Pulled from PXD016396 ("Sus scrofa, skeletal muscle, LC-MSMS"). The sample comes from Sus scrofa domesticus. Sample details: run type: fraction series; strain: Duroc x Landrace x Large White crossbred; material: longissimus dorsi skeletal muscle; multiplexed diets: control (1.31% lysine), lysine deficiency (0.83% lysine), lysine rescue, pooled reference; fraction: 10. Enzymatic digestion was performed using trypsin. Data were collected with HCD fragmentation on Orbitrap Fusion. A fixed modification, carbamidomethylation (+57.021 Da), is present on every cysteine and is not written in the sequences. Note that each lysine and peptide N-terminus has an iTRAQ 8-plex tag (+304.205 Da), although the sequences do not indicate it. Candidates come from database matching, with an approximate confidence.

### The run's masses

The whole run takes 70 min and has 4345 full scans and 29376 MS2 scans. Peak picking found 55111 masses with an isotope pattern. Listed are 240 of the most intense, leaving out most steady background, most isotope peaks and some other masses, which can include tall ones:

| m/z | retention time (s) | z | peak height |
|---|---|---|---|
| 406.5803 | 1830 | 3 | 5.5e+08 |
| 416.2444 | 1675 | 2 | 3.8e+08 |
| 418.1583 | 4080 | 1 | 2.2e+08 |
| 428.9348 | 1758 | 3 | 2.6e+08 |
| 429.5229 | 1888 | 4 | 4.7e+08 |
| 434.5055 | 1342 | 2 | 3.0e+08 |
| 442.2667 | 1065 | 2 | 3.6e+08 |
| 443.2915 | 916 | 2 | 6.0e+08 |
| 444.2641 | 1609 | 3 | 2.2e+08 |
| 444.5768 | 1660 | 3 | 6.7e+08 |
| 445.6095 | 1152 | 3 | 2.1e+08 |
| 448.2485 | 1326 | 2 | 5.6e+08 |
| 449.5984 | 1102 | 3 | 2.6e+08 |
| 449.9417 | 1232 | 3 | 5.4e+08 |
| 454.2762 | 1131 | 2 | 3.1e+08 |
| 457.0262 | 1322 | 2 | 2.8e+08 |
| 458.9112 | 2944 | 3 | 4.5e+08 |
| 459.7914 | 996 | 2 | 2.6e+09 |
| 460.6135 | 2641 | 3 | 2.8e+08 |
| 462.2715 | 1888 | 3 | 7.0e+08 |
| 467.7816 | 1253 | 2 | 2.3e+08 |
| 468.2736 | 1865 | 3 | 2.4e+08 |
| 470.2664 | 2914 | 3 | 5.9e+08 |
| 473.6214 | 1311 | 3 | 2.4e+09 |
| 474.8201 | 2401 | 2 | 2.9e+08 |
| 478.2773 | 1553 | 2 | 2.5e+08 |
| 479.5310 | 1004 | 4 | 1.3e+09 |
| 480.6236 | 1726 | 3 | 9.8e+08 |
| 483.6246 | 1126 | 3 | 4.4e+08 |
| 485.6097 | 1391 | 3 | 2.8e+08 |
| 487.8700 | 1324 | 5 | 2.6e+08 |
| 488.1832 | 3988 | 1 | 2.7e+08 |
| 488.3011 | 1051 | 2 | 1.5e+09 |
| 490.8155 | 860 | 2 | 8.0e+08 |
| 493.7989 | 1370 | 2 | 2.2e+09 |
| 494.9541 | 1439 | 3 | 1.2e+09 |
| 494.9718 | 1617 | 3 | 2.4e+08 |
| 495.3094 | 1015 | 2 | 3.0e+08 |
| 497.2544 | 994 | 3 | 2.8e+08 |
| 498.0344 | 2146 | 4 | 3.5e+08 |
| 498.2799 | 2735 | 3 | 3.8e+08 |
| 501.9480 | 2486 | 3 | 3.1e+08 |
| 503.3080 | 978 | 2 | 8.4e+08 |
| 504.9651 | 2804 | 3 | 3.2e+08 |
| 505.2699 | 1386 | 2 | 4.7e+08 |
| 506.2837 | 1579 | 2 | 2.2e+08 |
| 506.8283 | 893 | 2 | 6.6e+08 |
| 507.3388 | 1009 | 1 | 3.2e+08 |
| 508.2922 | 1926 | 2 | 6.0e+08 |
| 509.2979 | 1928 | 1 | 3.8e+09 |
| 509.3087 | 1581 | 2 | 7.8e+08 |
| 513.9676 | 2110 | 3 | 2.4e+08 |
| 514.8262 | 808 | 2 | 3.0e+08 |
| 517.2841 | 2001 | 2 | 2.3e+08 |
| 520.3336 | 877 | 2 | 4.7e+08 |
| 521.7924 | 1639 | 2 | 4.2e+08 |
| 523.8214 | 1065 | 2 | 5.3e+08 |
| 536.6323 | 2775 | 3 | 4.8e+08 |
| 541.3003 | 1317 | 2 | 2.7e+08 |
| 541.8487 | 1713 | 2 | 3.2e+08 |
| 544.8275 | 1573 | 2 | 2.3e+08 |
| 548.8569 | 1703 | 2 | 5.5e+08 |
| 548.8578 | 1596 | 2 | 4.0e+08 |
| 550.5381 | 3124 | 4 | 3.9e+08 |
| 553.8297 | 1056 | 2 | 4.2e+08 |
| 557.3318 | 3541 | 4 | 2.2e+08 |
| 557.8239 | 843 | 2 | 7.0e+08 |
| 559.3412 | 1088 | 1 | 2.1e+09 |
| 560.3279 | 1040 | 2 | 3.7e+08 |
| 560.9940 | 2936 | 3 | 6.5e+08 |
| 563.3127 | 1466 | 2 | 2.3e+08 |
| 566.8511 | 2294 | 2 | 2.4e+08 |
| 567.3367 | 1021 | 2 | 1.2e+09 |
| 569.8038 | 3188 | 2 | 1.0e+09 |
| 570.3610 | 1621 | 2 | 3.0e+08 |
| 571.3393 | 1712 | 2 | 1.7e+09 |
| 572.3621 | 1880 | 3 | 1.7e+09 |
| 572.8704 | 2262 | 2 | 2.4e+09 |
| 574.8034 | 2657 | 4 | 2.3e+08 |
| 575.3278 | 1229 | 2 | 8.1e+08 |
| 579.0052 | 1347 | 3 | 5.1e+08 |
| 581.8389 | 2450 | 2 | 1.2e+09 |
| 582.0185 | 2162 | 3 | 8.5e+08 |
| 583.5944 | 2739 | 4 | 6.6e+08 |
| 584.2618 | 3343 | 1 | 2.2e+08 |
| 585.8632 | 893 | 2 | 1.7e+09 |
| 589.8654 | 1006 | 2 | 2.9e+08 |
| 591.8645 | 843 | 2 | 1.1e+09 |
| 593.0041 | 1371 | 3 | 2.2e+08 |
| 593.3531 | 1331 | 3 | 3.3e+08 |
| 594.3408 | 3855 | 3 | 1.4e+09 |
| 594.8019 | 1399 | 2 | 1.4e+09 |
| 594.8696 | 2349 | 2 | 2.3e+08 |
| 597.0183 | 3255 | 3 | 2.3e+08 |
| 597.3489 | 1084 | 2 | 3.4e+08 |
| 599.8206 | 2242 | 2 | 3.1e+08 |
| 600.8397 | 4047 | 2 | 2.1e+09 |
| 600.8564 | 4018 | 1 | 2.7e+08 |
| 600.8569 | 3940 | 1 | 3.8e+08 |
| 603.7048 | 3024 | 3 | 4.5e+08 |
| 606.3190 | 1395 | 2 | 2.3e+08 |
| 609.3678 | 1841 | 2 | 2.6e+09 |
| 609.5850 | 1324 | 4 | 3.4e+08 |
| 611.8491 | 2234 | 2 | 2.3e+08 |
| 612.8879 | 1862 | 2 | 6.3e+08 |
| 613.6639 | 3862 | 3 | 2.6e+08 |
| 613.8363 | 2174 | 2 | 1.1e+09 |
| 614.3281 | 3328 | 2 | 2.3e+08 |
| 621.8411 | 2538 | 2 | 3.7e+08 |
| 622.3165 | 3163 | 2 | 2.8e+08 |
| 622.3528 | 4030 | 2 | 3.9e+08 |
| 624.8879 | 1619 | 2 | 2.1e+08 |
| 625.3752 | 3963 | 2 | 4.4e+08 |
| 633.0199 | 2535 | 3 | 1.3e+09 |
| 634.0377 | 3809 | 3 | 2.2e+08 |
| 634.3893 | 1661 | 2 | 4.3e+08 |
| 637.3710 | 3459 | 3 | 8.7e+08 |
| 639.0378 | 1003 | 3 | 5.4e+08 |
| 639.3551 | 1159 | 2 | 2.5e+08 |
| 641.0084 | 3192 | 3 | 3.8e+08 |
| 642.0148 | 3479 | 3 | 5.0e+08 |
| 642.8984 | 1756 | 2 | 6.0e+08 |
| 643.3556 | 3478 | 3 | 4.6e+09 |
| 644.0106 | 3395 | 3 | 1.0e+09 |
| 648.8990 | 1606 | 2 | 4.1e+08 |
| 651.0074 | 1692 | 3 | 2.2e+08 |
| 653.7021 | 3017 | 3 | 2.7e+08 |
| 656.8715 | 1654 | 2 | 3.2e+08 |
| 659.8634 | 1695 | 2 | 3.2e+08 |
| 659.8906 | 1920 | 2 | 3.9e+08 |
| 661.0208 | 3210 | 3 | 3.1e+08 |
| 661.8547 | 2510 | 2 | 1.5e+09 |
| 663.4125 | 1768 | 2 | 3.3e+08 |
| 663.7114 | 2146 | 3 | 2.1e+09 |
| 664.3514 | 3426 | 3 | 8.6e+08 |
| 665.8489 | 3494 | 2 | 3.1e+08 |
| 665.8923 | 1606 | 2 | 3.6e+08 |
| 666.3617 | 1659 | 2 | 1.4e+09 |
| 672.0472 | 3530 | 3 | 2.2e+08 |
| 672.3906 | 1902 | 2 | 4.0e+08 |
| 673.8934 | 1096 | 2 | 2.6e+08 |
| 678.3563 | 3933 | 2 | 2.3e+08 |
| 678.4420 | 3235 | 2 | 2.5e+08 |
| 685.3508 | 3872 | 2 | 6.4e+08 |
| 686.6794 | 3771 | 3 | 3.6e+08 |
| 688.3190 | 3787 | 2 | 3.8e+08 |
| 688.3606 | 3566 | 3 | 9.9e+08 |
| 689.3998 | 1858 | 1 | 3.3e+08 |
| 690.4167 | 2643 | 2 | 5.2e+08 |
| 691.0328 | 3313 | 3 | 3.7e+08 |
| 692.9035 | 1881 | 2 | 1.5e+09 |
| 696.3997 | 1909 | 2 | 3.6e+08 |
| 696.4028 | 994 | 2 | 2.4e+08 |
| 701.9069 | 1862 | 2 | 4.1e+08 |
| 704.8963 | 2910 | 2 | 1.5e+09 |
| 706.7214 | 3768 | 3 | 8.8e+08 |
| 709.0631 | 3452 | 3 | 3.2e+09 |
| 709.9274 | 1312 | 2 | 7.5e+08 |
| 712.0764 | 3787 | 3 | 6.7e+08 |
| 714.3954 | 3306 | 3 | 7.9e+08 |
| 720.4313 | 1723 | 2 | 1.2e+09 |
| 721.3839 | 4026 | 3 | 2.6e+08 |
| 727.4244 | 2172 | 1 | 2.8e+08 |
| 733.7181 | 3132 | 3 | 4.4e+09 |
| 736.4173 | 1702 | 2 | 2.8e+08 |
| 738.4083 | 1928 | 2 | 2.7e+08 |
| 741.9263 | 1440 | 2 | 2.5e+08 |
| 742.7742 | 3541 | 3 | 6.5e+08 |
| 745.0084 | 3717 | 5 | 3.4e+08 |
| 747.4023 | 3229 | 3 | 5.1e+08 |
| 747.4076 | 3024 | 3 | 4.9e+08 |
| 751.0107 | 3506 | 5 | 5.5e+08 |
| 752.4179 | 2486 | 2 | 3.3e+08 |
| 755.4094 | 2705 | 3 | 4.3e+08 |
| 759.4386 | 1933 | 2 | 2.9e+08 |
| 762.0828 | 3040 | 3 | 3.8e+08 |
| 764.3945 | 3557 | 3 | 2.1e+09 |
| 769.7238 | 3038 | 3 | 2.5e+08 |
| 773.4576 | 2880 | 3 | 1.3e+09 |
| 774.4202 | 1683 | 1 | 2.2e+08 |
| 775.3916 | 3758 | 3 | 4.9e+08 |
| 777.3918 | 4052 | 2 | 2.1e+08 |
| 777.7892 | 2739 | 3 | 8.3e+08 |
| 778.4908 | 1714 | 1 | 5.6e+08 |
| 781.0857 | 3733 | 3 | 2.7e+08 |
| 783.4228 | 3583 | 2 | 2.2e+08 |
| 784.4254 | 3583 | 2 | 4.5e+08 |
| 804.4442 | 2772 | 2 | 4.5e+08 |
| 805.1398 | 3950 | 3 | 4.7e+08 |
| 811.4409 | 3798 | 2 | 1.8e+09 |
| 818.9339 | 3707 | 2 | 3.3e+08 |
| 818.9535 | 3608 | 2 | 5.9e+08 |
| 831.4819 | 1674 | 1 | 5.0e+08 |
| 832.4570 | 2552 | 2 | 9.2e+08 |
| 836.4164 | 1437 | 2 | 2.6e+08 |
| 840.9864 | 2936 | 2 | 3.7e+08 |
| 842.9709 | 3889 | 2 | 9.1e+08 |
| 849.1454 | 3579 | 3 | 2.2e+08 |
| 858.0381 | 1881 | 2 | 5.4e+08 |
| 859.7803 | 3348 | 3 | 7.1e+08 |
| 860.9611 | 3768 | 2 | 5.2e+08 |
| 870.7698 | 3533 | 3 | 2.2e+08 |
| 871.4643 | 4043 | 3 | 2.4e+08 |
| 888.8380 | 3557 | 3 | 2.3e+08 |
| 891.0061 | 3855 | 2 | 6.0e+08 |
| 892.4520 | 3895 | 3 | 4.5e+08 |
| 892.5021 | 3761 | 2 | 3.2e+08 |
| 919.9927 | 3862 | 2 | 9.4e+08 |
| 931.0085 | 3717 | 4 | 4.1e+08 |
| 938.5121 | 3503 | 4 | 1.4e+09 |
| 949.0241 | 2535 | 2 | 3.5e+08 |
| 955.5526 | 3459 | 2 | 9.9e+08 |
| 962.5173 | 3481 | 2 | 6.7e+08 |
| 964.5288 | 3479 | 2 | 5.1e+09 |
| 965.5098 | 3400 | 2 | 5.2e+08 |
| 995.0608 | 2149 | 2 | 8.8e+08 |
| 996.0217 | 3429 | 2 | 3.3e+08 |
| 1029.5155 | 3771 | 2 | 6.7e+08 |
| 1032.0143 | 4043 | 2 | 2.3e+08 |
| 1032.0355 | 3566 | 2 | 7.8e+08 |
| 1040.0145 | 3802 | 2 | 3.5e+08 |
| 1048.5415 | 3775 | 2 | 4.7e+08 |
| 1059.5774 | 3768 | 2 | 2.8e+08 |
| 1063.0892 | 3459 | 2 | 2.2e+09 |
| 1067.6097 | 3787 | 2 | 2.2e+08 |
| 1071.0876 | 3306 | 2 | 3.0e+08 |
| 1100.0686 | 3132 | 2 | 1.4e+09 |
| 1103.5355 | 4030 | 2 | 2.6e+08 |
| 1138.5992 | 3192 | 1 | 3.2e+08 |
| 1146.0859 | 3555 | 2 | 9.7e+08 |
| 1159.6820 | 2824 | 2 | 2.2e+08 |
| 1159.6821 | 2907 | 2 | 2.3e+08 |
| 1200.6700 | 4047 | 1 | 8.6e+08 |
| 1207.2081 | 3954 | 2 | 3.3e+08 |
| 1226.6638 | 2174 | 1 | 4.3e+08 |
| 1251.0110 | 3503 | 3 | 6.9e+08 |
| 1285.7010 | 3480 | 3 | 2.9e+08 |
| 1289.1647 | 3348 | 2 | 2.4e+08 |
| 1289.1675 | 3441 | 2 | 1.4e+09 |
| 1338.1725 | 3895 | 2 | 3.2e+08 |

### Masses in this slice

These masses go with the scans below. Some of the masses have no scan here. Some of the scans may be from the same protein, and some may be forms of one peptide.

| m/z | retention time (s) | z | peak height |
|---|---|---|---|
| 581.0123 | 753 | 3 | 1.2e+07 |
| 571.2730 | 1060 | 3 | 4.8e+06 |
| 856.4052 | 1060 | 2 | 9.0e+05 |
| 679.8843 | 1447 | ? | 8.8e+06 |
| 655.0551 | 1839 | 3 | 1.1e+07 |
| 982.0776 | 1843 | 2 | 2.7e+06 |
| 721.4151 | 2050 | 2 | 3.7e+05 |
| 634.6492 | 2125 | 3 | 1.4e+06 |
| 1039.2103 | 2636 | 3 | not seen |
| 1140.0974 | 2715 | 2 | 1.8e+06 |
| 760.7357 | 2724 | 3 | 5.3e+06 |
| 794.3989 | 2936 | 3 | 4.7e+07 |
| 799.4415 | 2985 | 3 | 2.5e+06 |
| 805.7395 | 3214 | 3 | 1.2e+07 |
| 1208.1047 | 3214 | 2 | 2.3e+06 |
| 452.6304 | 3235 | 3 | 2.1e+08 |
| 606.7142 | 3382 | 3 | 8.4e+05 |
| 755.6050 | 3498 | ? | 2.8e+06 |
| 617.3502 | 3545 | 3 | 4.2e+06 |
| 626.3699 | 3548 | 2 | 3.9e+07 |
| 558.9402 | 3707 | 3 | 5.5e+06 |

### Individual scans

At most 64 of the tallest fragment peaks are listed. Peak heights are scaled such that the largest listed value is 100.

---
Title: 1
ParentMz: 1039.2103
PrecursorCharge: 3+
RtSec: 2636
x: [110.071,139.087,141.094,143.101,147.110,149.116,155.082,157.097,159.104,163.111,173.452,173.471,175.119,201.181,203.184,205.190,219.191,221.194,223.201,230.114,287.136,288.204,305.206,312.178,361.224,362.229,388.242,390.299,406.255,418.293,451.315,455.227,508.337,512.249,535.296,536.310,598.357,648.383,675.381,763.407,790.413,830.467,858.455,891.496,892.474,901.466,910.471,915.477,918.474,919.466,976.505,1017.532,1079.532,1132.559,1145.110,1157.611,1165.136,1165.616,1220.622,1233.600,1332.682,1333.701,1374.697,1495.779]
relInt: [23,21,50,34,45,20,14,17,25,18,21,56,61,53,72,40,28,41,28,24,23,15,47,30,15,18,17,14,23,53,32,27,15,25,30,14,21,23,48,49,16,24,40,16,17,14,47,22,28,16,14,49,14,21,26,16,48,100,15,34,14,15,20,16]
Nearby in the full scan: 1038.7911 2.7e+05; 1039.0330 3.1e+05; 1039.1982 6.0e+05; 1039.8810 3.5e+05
ID: TEIDKPSQM(+15.99)QVTDVQDNSISVR picked at isotope +1 [more likely than not] / TEIDKP(+15.99)SQMQVTDVQDNSISVR picked at isotope +1 [less likely] / TEIDKPSQM(+15.99)Q(+0.98)VTDVQDNSISVR [less likely]
Peak labels (first sequence):
y1 175.119
b4 763.407
y9 1017.532
y6 675.381
y11 1233.600
b2 535.296
y8 918.474
b1 406.255
b3 648.383
b5 2+ 598.357
y10 1132.559
y7 790.413
b16 2+ 1220.622
y3 361.224
y12 1332.682

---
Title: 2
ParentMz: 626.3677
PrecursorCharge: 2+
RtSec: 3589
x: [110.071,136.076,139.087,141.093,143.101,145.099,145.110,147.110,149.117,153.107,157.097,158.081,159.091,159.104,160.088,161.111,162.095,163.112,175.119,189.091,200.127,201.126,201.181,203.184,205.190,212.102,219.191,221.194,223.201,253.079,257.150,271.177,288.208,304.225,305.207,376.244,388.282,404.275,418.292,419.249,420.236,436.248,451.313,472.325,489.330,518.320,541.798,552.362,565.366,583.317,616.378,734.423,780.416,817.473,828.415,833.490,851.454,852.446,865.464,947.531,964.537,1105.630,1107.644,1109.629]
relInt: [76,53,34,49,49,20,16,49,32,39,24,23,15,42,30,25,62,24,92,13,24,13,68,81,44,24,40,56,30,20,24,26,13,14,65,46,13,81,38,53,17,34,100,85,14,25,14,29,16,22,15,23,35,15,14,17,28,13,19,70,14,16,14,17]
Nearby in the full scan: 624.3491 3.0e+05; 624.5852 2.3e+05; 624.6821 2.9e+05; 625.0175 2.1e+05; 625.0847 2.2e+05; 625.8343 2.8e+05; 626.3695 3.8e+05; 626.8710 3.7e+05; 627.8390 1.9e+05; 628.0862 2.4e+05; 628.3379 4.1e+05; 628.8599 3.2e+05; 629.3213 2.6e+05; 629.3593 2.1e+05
ID: NVFDALIR [almost certain]
Peak labels:
y1 175.119
y4 472.325
b6-NH3 947.531
b1 419.249
b4 780.416
b5 851.454
y2-NH3 271.177
b2 518.320
y6 734.423
y7 833.490
b6 964.537
y2 288.208

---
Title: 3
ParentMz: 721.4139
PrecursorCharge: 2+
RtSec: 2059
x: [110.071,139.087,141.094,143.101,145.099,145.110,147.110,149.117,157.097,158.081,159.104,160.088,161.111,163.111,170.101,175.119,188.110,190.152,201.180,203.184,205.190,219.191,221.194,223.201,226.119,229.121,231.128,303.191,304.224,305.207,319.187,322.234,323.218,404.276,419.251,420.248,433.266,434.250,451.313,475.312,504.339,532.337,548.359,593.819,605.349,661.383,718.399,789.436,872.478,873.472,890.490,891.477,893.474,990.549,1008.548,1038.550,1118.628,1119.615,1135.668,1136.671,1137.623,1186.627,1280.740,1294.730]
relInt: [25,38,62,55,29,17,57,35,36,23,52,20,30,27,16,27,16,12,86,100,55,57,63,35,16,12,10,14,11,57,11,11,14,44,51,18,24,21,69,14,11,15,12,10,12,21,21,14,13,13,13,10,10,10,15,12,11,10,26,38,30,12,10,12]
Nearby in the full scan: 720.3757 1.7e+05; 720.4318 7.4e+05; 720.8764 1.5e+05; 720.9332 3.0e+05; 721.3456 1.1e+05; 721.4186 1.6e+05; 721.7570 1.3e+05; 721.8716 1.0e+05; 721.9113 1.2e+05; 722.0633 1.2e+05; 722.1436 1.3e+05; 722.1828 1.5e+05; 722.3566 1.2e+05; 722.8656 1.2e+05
ID: VAQDLCK [highly likely]
Peak labels:
y1 451.313
whole tag 305.207
b1 404.276
b4 718.399
b2 475.312
y6 1038.550

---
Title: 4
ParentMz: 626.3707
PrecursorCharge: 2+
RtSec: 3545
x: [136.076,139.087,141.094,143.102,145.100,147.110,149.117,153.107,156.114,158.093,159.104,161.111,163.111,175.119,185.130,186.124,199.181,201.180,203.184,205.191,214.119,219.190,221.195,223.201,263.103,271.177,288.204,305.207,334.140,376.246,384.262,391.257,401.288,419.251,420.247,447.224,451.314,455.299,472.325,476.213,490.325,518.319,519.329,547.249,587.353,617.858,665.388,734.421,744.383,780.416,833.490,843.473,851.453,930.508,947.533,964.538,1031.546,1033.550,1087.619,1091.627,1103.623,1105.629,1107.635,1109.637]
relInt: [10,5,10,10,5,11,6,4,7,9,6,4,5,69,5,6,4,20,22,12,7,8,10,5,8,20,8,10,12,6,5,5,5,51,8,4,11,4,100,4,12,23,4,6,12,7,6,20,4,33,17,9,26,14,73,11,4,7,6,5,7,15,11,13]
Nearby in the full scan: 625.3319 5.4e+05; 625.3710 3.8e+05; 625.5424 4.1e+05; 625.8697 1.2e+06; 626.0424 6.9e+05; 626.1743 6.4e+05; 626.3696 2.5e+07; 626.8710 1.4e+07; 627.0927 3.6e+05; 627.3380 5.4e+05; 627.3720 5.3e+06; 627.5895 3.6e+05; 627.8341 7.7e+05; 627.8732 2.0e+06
The same precursor as scan 2. Shared peaks include that scan's b4, b5, b6, y1, y2, y4, y6 and y7.
ID: NVFDALIR [almost certain]
Peak labels:
y4 472.325
y1 175.119
b4 780.416
b5 851.453
b2 518.319
y2-NH3 271.177
y6 734.421
y7 833.490
internal-FDA 334.140
a2 490.325
y5 587.353
b6 964.538
y1-NH3 158.093
internal-FD 263.103
y2 288.204
precursor-NH3 2+ 617.858
b3 665.388
y3-NH3 384.262
a1 391.257
y3 401.288
internal-AL 185.130
y4-NH3 455.299
internal-FDAL 447.224

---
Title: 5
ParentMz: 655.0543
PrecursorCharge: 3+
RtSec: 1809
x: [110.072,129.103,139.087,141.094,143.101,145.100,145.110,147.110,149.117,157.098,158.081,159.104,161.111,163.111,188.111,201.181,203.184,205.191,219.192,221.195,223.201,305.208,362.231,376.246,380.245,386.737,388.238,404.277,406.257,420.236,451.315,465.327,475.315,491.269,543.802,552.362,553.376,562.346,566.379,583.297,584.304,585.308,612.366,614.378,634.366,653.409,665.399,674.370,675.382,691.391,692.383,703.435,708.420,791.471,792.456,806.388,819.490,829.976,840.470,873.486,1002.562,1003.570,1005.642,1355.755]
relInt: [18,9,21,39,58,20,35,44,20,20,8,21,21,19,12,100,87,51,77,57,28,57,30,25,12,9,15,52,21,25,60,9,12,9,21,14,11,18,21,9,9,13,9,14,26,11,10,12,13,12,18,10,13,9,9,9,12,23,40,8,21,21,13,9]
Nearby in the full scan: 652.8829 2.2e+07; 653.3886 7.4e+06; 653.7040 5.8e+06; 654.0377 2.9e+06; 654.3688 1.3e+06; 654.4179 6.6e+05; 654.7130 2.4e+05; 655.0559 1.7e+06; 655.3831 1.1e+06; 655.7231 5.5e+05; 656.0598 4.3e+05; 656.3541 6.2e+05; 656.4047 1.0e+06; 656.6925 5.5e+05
ID: TIDGKPEYK [highly likely]
Peak labels:
y1 451.315
whole tag 305.208
y4 840.470
b3 634.366
b1 406.257
b5 2+ 562.346
y2 614.378
b4 691.391
y6 2+ 665.399

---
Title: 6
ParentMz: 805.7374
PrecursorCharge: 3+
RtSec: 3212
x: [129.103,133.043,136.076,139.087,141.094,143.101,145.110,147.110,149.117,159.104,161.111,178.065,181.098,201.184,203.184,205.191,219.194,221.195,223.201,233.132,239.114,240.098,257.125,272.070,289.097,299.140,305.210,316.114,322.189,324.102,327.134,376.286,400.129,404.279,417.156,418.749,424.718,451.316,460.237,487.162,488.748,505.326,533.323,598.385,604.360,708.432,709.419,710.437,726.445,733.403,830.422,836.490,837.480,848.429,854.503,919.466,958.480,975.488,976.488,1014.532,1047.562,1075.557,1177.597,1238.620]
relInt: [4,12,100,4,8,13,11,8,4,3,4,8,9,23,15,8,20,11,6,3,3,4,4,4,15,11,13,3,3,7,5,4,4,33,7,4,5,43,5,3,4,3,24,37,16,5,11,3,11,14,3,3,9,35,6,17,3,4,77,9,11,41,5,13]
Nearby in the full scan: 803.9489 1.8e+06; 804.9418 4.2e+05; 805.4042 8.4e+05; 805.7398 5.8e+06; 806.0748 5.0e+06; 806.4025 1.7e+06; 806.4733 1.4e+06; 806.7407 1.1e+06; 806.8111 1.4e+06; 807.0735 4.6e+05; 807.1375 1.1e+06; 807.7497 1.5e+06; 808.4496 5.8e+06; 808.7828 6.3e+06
ID: VEAEDAGVYYCQQFK [almost certain]
Peak labels:
immonium Y 136.076
b7 976.488
y1 451.316
b8 1075.557
y2 598.385
b5 848.429
b1 404.279
b2 533.323
b6 919.466
b3 604.360
internal-CQ 289.097
b4 733.403
whole tag 305.210
b9 1238.620
immonium C(cam) 133.043
y3-NH3 709.419
a8 1047.562
internal-YY-CO 299.140
y3 726.445
y5 1014.532
y4-NH3 837.480
internal-YC 324.102
internal-CQQ 417.156
y4 854.503
y6 1177.597
internal-YY 327.134
y3-H2O 708.432
a1 376.286
internal-QQ 257.125
b5-H2O 830.422
a2 505.326
internal-YYC 487.162
b7-H2O 958.480
internal-AED 316.114
y4-H2O 836.490

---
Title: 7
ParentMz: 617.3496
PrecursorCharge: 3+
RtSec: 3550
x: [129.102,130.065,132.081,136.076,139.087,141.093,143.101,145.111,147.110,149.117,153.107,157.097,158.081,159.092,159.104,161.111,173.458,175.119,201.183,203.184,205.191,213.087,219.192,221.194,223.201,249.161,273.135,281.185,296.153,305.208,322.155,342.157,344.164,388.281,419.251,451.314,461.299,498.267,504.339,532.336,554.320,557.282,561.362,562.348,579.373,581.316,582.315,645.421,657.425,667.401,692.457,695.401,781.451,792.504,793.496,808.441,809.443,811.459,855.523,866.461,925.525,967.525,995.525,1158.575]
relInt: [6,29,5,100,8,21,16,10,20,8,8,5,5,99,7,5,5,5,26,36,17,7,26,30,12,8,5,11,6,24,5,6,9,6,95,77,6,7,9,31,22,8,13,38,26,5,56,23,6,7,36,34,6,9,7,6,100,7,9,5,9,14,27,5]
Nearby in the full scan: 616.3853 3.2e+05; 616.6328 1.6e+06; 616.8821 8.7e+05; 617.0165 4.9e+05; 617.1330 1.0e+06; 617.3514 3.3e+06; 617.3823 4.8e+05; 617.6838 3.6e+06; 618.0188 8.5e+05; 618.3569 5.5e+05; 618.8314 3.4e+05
ID: NYLNWYLQK [almost certain]
Peak labels:
b4 809.443
immonium Y 136.076
immonium W 159.092
b1 419.251
y1 451.314
b2 582.315
y2-NH3 562.348
y3 692.457
b3 695.401
b5 995.525
y2 579.373
a2 554.320
a5 967.525
y2-H2O 561.362
precursor 2+ 925.525
y4 855.523
a3 667.401
a4 781.451
b6 1158.575

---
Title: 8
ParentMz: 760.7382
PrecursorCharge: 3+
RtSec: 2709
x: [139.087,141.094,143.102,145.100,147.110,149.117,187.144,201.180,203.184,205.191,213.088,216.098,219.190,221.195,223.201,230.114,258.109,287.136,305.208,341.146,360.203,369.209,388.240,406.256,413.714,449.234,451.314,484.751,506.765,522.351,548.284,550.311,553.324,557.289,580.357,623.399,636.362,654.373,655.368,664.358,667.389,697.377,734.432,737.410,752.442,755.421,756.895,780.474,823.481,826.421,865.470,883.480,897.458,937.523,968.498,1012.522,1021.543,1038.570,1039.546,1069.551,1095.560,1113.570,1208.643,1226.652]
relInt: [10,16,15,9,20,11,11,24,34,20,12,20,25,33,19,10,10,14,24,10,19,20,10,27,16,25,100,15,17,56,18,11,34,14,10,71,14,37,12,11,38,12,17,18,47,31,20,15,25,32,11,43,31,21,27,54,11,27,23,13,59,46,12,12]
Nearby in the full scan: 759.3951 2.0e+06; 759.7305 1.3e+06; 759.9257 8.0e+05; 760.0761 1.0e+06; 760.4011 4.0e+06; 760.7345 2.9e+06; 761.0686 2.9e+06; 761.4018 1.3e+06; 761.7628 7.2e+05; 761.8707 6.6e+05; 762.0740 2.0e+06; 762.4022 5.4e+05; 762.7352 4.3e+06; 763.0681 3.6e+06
ID: GTSFEAAATSGGSAISEK picked at isotope +1 [almost certain]
Peak labels:
y1 451.314
y3 667.389
b5 826.421
b6 897.458
b7 968.498
internal-GSA 216.098
y4 780.474
b4 697.377
b3 550.311
y2 580.357

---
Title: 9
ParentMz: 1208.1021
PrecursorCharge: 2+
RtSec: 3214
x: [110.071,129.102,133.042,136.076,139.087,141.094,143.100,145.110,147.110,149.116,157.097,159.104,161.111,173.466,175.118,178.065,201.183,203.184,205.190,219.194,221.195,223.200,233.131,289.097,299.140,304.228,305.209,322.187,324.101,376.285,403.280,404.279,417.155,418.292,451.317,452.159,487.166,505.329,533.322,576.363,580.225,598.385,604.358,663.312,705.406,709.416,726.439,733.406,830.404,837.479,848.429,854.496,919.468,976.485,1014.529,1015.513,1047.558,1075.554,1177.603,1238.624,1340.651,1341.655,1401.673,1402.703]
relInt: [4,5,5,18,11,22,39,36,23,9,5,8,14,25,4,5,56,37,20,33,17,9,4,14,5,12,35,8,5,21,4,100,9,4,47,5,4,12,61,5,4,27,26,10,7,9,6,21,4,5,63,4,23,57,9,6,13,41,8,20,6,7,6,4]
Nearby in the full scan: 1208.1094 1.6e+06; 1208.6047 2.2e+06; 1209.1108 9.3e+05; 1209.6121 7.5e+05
The same neutral mass as scan 6, at another charge and at about the same time. Recurring here: that scan's b8, b9, y1, y2, y3, y4, y5 and y6.
ID: VEAEDAGVYYCQQFK [almost certain]
Peak labels:
b1 404.279
b5 848.429
b2 533.322
b7 976.485
y1 451.317
b8 1075.554
whole tag 305.209
y2 598.385
b3 604.358
b6 919.468
b4 733.406
a1 376.285
b9 1238.624
immonium Y 136.076
internal-CQ 289.097
a8 1047.558
a2 505.329
y5 1014.529
internal-CQQ 417.155
y3-NH3 709.416
y6 1177.603
y7 isotope 1341.655
a4 705.406
b10 1401.673
y3 726.439
y7 1340.651
internal-YC 324.101
internal-GV 157.097
y4-NH3 837.479
a3 576.363
immonium C(cam) 133.042
internal-YCQ 452.159
internal-GV-CO 129.102
b5-H2O 830.404
y4 854.496
internal-YYC 487.166

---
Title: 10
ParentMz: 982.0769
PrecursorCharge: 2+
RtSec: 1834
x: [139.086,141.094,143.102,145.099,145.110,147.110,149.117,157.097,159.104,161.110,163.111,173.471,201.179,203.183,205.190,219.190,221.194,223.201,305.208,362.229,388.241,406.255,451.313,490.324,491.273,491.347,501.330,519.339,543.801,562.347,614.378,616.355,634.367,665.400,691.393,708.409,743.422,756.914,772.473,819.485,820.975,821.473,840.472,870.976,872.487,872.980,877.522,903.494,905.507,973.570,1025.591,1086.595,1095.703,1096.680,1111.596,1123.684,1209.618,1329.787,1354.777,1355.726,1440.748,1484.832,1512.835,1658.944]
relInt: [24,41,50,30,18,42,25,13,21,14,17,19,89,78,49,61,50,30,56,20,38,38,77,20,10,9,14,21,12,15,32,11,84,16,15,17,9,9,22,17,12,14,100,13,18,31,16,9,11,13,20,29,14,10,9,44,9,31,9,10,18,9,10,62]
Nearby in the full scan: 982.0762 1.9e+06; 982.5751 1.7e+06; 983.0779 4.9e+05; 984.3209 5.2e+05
The same neutral mass as scan 5, at another charge and at about the same time. The peaks in common include scan 5's b1, b3, b4, b5 2+, y1, y2, y4 and y6 2+.
ID: TIDGKPEYK [almost certain]
Peak labels:
y4 840.472
b3 634.367
y1 451.313
b5 1123.684
b1 406.255
y2 614.378
y6 1329.787
b2 519.339
y6 2+ 665.400
b5 2+ 562.347
b4 691.393
b2-H2O 501.330
precursor-NH3 2+ 973.570
b3-H2O 616.355
b8 1512.835
a2 491.347
b8 2+ 756.914
y3 743.422

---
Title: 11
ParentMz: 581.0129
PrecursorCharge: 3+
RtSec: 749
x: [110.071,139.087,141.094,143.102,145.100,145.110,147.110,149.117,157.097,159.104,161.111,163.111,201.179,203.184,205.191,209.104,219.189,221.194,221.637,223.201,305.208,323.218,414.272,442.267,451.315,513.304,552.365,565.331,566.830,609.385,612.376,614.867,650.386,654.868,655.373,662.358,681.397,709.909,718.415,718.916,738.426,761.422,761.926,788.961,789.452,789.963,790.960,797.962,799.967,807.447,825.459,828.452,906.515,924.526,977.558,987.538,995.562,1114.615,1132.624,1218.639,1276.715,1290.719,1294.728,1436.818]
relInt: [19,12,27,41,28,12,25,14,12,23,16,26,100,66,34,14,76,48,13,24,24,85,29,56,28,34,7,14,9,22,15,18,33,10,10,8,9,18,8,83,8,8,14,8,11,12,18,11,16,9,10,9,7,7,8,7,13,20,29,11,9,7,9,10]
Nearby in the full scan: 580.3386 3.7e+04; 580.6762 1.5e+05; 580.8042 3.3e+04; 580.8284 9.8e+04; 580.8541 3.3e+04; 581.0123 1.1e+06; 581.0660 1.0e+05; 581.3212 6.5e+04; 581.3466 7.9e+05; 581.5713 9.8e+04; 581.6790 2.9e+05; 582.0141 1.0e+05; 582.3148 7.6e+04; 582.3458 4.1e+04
ID: HAGSLINHRK [more likely than not]
Peak labels:
b1 442.267
b2 513.304
y9 2+ 650.386
a1 414.272
y1 451.315
whole tag 305.208
immonium H 110.071
y8 2+ 614.867
b1 2+ 221.637
b9 1290.719

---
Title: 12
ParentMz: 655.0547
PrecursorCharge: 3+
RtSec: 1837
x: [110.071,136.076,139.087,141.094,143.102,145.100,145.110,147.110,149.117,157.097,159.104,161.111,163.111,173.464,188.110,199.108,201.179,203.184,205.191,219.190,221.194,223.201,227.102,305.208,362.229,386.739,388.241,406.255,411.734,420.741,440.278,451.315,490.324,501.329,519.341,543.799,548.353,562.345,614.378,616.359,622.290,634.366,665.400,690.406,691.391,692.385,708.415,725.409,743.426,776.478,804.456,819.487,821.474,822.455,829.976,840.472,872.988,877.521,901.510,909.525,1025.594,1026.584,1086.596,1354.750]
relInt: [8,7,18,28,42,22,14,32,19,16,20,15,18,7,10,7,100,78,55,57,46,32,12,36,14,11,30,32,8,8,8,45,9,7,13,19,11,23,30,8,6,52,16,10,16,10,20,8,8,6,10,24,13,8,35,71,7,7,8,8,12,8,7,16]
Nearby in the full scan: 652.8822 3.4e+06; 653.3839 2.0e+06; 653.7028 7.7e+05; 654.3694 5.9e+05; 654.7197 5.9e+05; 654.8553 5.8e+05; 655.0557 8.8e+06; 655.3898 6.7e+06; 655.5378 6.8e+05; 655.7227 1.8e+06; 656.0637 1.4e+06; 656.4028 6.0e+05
Same precursor as scan 5 and at about the same time. The peaks in common include that scan's b1, b3, b4, b5 2+, y1, y2, y4 and y6 2+.
ID: TIDGKPEYK [almost certain]
Peak labels:
y4 840.472
b3 634.366
y1 451.315
b1 406.255
y2 614.378
b5 2+ 562.345
b4 691.391
y6 2+ 665.400
b2 519.341
y3 743.426
y3-H2O 725.409
y4 2+ 420.741
b3-H2O 616.359
y4-H2O 822.455
y4-H2O 2+ 411.734
b2-H2O 501.329
immonium Y 136.076

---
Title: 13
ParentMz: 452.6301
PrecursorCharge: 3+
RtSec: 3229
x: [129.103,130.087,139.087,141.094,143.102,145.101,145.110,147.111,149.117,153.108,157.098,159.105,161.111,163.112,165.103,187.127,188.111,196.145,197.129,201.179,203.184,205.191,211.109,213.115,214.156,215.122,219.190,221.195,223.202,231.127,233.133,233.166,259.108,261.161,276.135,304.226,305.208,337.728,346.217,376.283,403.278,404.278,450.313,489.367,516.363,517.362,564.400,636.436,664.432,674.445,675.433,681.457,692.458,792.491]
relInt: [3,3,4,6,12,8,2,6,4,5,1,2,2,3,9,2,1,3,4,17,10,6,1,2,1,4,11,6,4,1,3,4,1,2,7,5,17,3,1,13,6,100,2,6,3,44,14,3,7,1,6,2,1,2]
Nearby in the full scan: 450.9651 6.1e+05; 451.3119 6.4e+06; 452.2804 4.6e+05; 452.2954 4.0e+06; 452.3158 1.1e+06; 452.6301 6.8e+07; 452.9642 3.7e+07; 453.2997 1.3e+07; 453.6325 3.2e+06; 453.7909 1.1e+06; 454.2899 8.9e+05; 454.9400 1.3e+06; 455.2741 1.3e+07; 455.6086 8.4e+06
ID: no reliable match

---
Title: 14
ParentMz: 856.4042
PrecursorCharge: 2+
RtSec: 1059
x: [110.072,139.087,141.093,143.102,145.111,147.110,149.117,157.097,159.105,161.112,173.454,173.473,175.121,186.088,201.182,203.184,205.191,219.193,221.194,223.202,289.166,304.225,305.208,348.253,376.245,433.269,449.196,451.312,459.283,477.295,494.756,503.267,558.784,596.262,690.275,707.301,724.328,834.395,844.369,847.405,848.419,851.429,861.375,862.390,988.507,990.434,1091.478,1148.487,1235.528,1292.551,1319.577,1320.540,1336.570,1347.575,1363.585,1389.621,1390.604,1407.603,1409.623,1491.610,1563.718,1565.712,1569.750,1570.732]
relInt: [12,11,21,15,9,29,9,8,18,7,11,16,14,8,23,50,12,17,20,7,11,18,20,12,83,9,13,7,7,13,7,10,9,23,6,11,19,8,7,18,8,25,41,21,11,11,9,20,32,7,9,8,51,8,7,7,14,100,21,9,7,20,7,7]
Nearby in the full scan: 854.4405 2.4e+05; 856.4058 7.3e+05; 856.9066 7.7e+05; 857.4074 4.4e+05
ID: ATSGTEHQFCGGR [almost certain]
Peak labels:
b1 376.245
y12 1336.570
y7 861.375
y11 1235.528
b6 851.429
y5 596.262
y10 1148.487
y6 724.328
precursor-H2O 2+ 847.405
y1 175.121
y4 449.196
b2 477.295
immonium H 110.072
a1 348.253
b7 988.507
y3 289.166
y6-NH3 707.301
y8 990.434
y9 1091.478
b8 2+ 558.784
b7 2+ 494.756
b2-H2O 459.283

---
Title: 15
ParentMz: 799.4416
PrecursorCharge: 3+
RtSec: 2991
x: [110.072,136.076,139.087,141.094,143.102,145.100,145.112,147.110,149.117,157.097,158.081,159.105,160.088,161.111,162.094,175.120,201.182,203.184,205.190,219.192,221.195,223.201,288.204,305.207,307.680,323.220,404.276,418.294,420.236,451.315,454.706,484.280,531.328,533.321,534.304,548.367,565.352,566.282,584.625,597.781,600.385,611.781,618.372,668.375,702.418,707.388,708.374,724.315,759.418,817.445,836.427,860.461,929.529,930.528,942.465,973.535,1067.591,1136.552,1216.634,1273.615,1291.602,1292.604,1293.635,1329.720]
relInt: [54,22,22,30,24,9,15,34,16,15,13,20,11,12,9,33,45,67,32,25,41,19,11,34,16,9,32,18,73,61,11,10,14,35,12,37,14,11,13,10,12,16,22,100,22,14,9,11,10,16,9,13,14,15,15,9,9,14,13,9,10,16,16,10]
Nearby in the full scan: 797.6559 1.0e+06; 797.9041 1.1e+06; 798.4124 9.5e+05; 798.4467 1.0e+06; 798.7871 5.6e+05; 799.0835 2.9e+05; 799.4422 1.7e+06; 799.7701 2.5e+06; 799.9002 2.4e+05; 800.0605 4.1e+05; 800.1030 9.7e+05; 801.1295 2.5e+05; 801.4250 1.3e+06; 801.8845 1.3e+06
ID: DLPETLNELHLDHNK [almost certain]
Peak labels:
b1 420.236
y1 451.315
immonium H 110.072
b2 533.321
y3 702.418
y4 817.445
y5 930.528
y2 565.352
b8 1216.634
b5 860.461
y6 2+ 534.304
b9 1329.720
b4 759.418
y6 1067.591
b6 973.535

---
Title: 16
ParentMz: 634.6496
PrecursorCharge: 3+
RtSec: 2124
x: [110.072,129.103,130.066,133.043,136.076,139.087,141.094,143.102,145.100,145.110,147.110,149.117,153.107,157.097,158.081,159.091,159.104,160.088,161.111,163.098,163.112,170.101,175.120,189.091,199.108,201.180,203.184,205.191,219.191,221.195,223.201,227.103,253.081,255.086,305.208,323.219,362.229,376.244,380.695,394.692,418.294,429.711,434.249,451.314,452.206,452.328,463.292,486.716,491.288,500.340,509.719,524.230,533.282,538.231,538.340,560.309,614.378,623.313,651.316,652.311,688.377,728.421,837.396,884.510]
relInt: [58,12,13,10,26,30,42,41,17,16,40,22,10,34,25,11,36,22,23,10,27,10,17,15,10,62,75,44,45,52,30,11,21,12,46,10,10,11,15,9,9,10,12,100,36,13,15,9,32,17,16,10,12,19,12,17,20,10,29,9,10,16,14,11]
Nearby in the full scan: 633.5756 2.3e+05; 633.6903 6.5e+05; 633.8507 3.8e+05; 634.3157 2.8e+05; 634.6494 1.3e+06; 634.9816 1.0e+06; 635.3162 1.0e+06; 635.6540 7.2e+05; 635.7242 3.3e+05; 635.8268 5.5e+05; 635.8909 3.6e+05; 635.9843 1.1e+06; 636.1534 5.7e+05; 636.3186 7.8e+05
ID: WCHDN(+0.98)GVNYK [highly likely]
Peak labels:
y1 451.314
immonium H 110.072
b4 2+ 452.206
b1 491.288
b2 651.316
immonium Y 136.076
y2 614.378
b6 2+ 538.231
y3 728.421
b5 2+ 509.719
a1 463.292
y5-NH3 2+ 434.249
immonium W 159.091
y5 884.510
immonium C(cam) 133.043
b3 2+ 394.692

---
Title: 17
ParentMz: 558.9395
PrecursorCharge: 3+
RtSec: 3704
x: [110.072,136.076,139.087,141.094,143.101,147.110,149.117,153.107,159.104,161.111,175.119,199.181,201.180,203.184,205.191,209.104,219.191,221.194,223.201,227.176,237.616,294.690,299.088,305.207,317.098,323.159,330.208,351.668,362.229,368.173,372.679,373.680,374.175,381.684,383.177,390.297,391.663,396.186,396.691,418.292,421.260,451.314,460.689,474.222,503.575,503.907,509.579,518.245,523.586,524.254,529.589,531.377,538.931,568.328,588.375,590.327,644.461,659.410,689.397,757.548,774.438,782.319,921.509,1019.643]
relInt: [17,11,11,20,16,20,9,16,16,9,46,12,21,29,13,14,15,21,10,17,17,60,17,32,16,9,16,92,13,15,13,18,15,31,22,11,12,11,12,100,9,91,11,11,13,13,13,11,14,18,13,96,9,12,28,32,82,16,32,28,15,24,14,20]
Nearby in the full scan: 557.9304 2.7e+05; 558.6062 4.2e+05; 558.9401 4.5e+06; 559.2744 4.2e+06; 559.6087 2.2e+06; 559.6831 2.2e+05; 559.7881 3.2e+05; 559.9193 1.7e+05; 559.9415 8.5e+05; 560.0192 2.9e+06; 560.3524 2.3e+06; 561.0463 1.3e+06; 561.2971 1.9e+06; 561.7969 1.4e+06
ID: no reliable match

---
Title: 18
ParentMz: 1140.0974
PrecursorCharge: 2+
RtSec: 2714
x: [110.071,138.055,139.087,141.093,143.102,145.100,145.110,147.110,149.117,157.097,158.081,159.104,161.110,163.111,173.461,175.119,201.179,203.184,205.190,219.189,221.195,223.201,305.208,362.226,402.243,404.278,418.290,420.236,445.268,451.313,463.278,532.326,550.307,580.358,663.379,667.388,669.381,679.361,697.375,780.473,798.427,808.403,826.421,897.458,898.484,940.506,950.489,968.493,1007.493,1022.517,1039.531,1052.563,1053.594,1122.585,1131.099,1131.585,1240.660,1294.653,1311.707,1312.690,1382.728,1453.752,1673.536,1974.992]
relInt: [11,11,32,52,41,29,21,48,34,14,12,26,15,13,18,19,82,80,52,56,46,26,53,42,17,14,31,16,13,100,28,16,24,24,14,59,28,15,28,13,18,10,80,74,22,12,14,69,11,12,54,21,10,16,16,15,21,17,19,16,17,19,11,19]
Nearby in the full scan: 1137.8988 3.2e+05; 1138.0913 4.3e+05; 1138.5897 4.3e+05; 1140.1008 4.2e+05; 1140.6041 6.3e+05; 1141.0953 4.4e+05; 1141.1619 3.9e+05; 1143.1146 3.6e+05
ID: GTSFEAAATSGGSAISEK [almost certain]
Peak labels:
y1 451.313
b5 826.421
b6 897.458
b7 968.493
y3 667.388
b8 1039.531
b1 362.226
a4 669.381
b2 463.278
b4 697.375
y2 580.358
b3 550.307
y10 1240.660
y13 1453.752
y11 1311.707
a5 798.427
y12 1382.728
y11-NH3 1294.653
precursor-H2O 2+ 1131.099
precursor-NH3 2+ 1131.585
b4-H2O 679.361
b7-H2O 950.489
y4 780.473
b2-H2O 445.268
b5-H2O 808.403

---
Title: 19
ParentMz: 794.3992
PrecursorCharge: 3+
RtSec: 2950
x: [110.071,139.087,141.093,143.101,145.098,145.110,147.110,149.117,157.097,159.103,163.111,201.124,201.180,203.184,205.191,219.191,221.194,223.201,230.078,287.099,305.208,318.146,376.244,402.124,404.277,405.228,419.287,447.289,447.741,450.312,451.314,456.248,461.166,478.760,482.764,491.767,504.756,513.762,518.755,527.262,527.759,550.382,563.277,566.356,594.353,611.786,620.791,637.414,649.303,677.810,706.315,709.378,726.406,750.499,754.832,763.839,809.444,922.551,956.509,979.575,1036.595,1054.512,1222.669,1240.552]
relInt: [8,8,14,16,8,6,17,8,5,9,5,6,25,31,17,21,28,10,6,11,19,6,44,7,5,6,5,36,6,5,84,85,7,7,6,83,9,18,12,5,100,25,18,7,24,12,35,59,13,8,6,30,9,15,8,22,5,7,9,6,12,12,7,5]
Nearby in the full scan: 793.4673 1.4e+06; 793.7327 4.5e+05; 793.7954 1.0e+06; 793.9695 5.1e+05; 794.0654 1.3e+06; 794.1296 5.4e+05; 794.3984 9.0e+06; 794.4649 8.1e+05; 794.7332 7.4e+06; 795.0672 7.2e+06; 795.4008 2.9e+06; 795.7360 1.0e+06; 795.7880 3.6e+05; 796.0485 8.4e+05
ID: unidentified

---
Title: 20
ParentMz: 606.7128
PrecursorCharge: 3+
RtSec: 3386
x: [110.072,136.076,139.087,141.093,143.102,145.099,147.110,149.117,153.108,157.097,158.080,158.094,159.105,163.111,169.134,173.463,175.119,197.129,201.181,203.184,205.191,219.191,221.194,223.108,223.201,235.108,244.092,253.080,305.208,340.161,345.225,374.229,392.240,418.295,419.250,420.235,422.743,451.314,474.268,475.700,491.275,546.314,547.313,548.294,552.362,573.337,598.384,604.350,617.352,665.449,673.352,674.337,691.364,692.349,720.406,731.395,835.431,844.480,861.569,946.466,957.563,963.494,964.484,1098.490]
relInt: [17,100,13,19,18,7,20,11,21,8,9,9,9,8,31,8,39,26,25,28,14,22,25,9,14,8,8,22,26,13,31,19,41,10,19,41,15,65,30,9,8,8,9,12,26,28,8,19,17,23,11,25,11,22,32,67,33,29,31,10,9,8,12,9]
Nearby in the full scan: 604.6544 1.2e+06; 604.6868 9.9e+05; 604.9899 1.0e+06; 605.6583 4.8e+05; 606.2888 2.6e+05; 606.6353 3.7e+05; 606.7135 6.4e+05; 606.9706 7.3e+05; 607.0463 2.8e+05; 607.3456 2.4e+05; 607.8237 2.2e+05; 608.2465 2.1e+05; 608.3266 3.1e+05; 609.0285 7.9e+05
ID: SPGANLLPVLTK [almost certain]
Peak labels:
b5 731.395
y1 451.314
b1 392.240
y5 861.569
b6 844.480
y2 552.362
y3 665.449
b4 617.352
internal-PGAN 340.161
b7 957.563
b3 546.314

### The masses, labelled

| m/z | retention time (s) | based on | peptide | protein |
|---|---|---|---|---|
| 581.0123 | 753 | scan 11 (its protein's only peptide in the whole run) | HAGSLINHRK (uncertain) | ZNF646, if the peptide is right (rests on one peptide) |
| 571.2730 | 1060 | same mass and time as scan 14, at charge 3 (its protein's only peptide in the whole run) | ATSGTEHQFCGGR | Procollagen C-endopeptidase enhancer 1 (A0A8D1G657) (rests on one peptide) |
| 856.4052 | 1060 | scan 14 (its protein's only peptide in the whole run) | ATSGTEHQFCGGR | Procollagen C-endopeptidase enhancer 1 (A0A8D1G657) (rests on one peptide) |
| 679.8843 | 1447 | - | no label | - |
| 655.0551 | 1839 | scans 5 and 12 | TIDGKPEYK | SLC25A11 |
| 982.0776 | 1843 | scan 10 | TIDGKPEYK | SLC25A11 |
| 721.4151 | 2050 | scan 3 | VAQDLCK | ETFA |
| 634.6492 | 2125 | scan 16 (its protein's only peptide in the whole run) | WCHDN(+0.98)GVNYK | FN1 (rests on one peptide) |
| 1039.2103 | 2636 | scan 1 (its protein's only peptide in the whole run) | TEIDKPSQM(+15.99)QVTDVQDNSISVR picked at isotope +1 (modification uncertain) | FN1 (rests on one peptide) |
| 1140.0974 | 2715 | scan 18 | GTSFEAAATSGGSAISEK | ETFA |
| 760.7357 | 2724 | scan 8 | GTSFEAAATSGGSAISEK picked at isotope +1 | ETFA |
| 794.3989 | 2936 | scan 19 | no label | - |
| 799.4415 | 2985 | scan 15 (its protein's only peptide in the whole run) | DLPETLNELHLDHNK | BGN (rests on one peptide) |
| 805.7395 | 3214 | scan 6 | VEAEDAGVYYCQQFK | Ig-like domain-containing protein (A0A286ZUL8) |
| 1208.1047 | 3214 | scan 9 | VEAEDAGVYYCQQFK | Ig-like domain-containing protein (A0A286ZUL8) |
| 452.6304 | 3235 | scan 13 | no label | - |
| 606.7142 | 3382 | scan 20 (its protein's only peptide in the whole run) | SPGANLLPVLTK | TKFC (rests on one peptide) |
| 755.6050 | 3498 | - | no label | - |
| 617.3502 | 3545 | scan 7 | NYLNWYLQK | Ig-like domain-containing protein (A0A286ZUL8) |
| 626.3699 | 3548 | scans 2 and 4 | NVFDALIR | SLC25A11 |
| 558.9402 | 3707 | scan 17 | no label | - |

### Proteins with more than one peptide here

- Scans 1 and 16: 2 peptides of Fibronectin (FN1, A0A8D1VDG8). These scans cover residues 1632-1653 and 2342-2351 of its 2478 residues.
- Scans 2, 4, 5, 10 and 12: 2 peptides of Mitochondrial 2-oxoglutarate/malate carrier protein (SLC25A11, F1RFX9). These scans cover residues 182-189 and 271-279 of its 333 residues.
- Scans 3, 8 and 18: 2 peptides of Electron transfer flavoprotein subunit alpha (ETFA, A0A8D1YEU9). These scans cover residues 63-69 and 170-187 of its 373 residues.
- Scans 6, 7 and 9: 2 peptides of Ig-like domain-containing protein (A0A286ZUL8). These scans cover residues 56-64 and 103-117 of its 153 residues.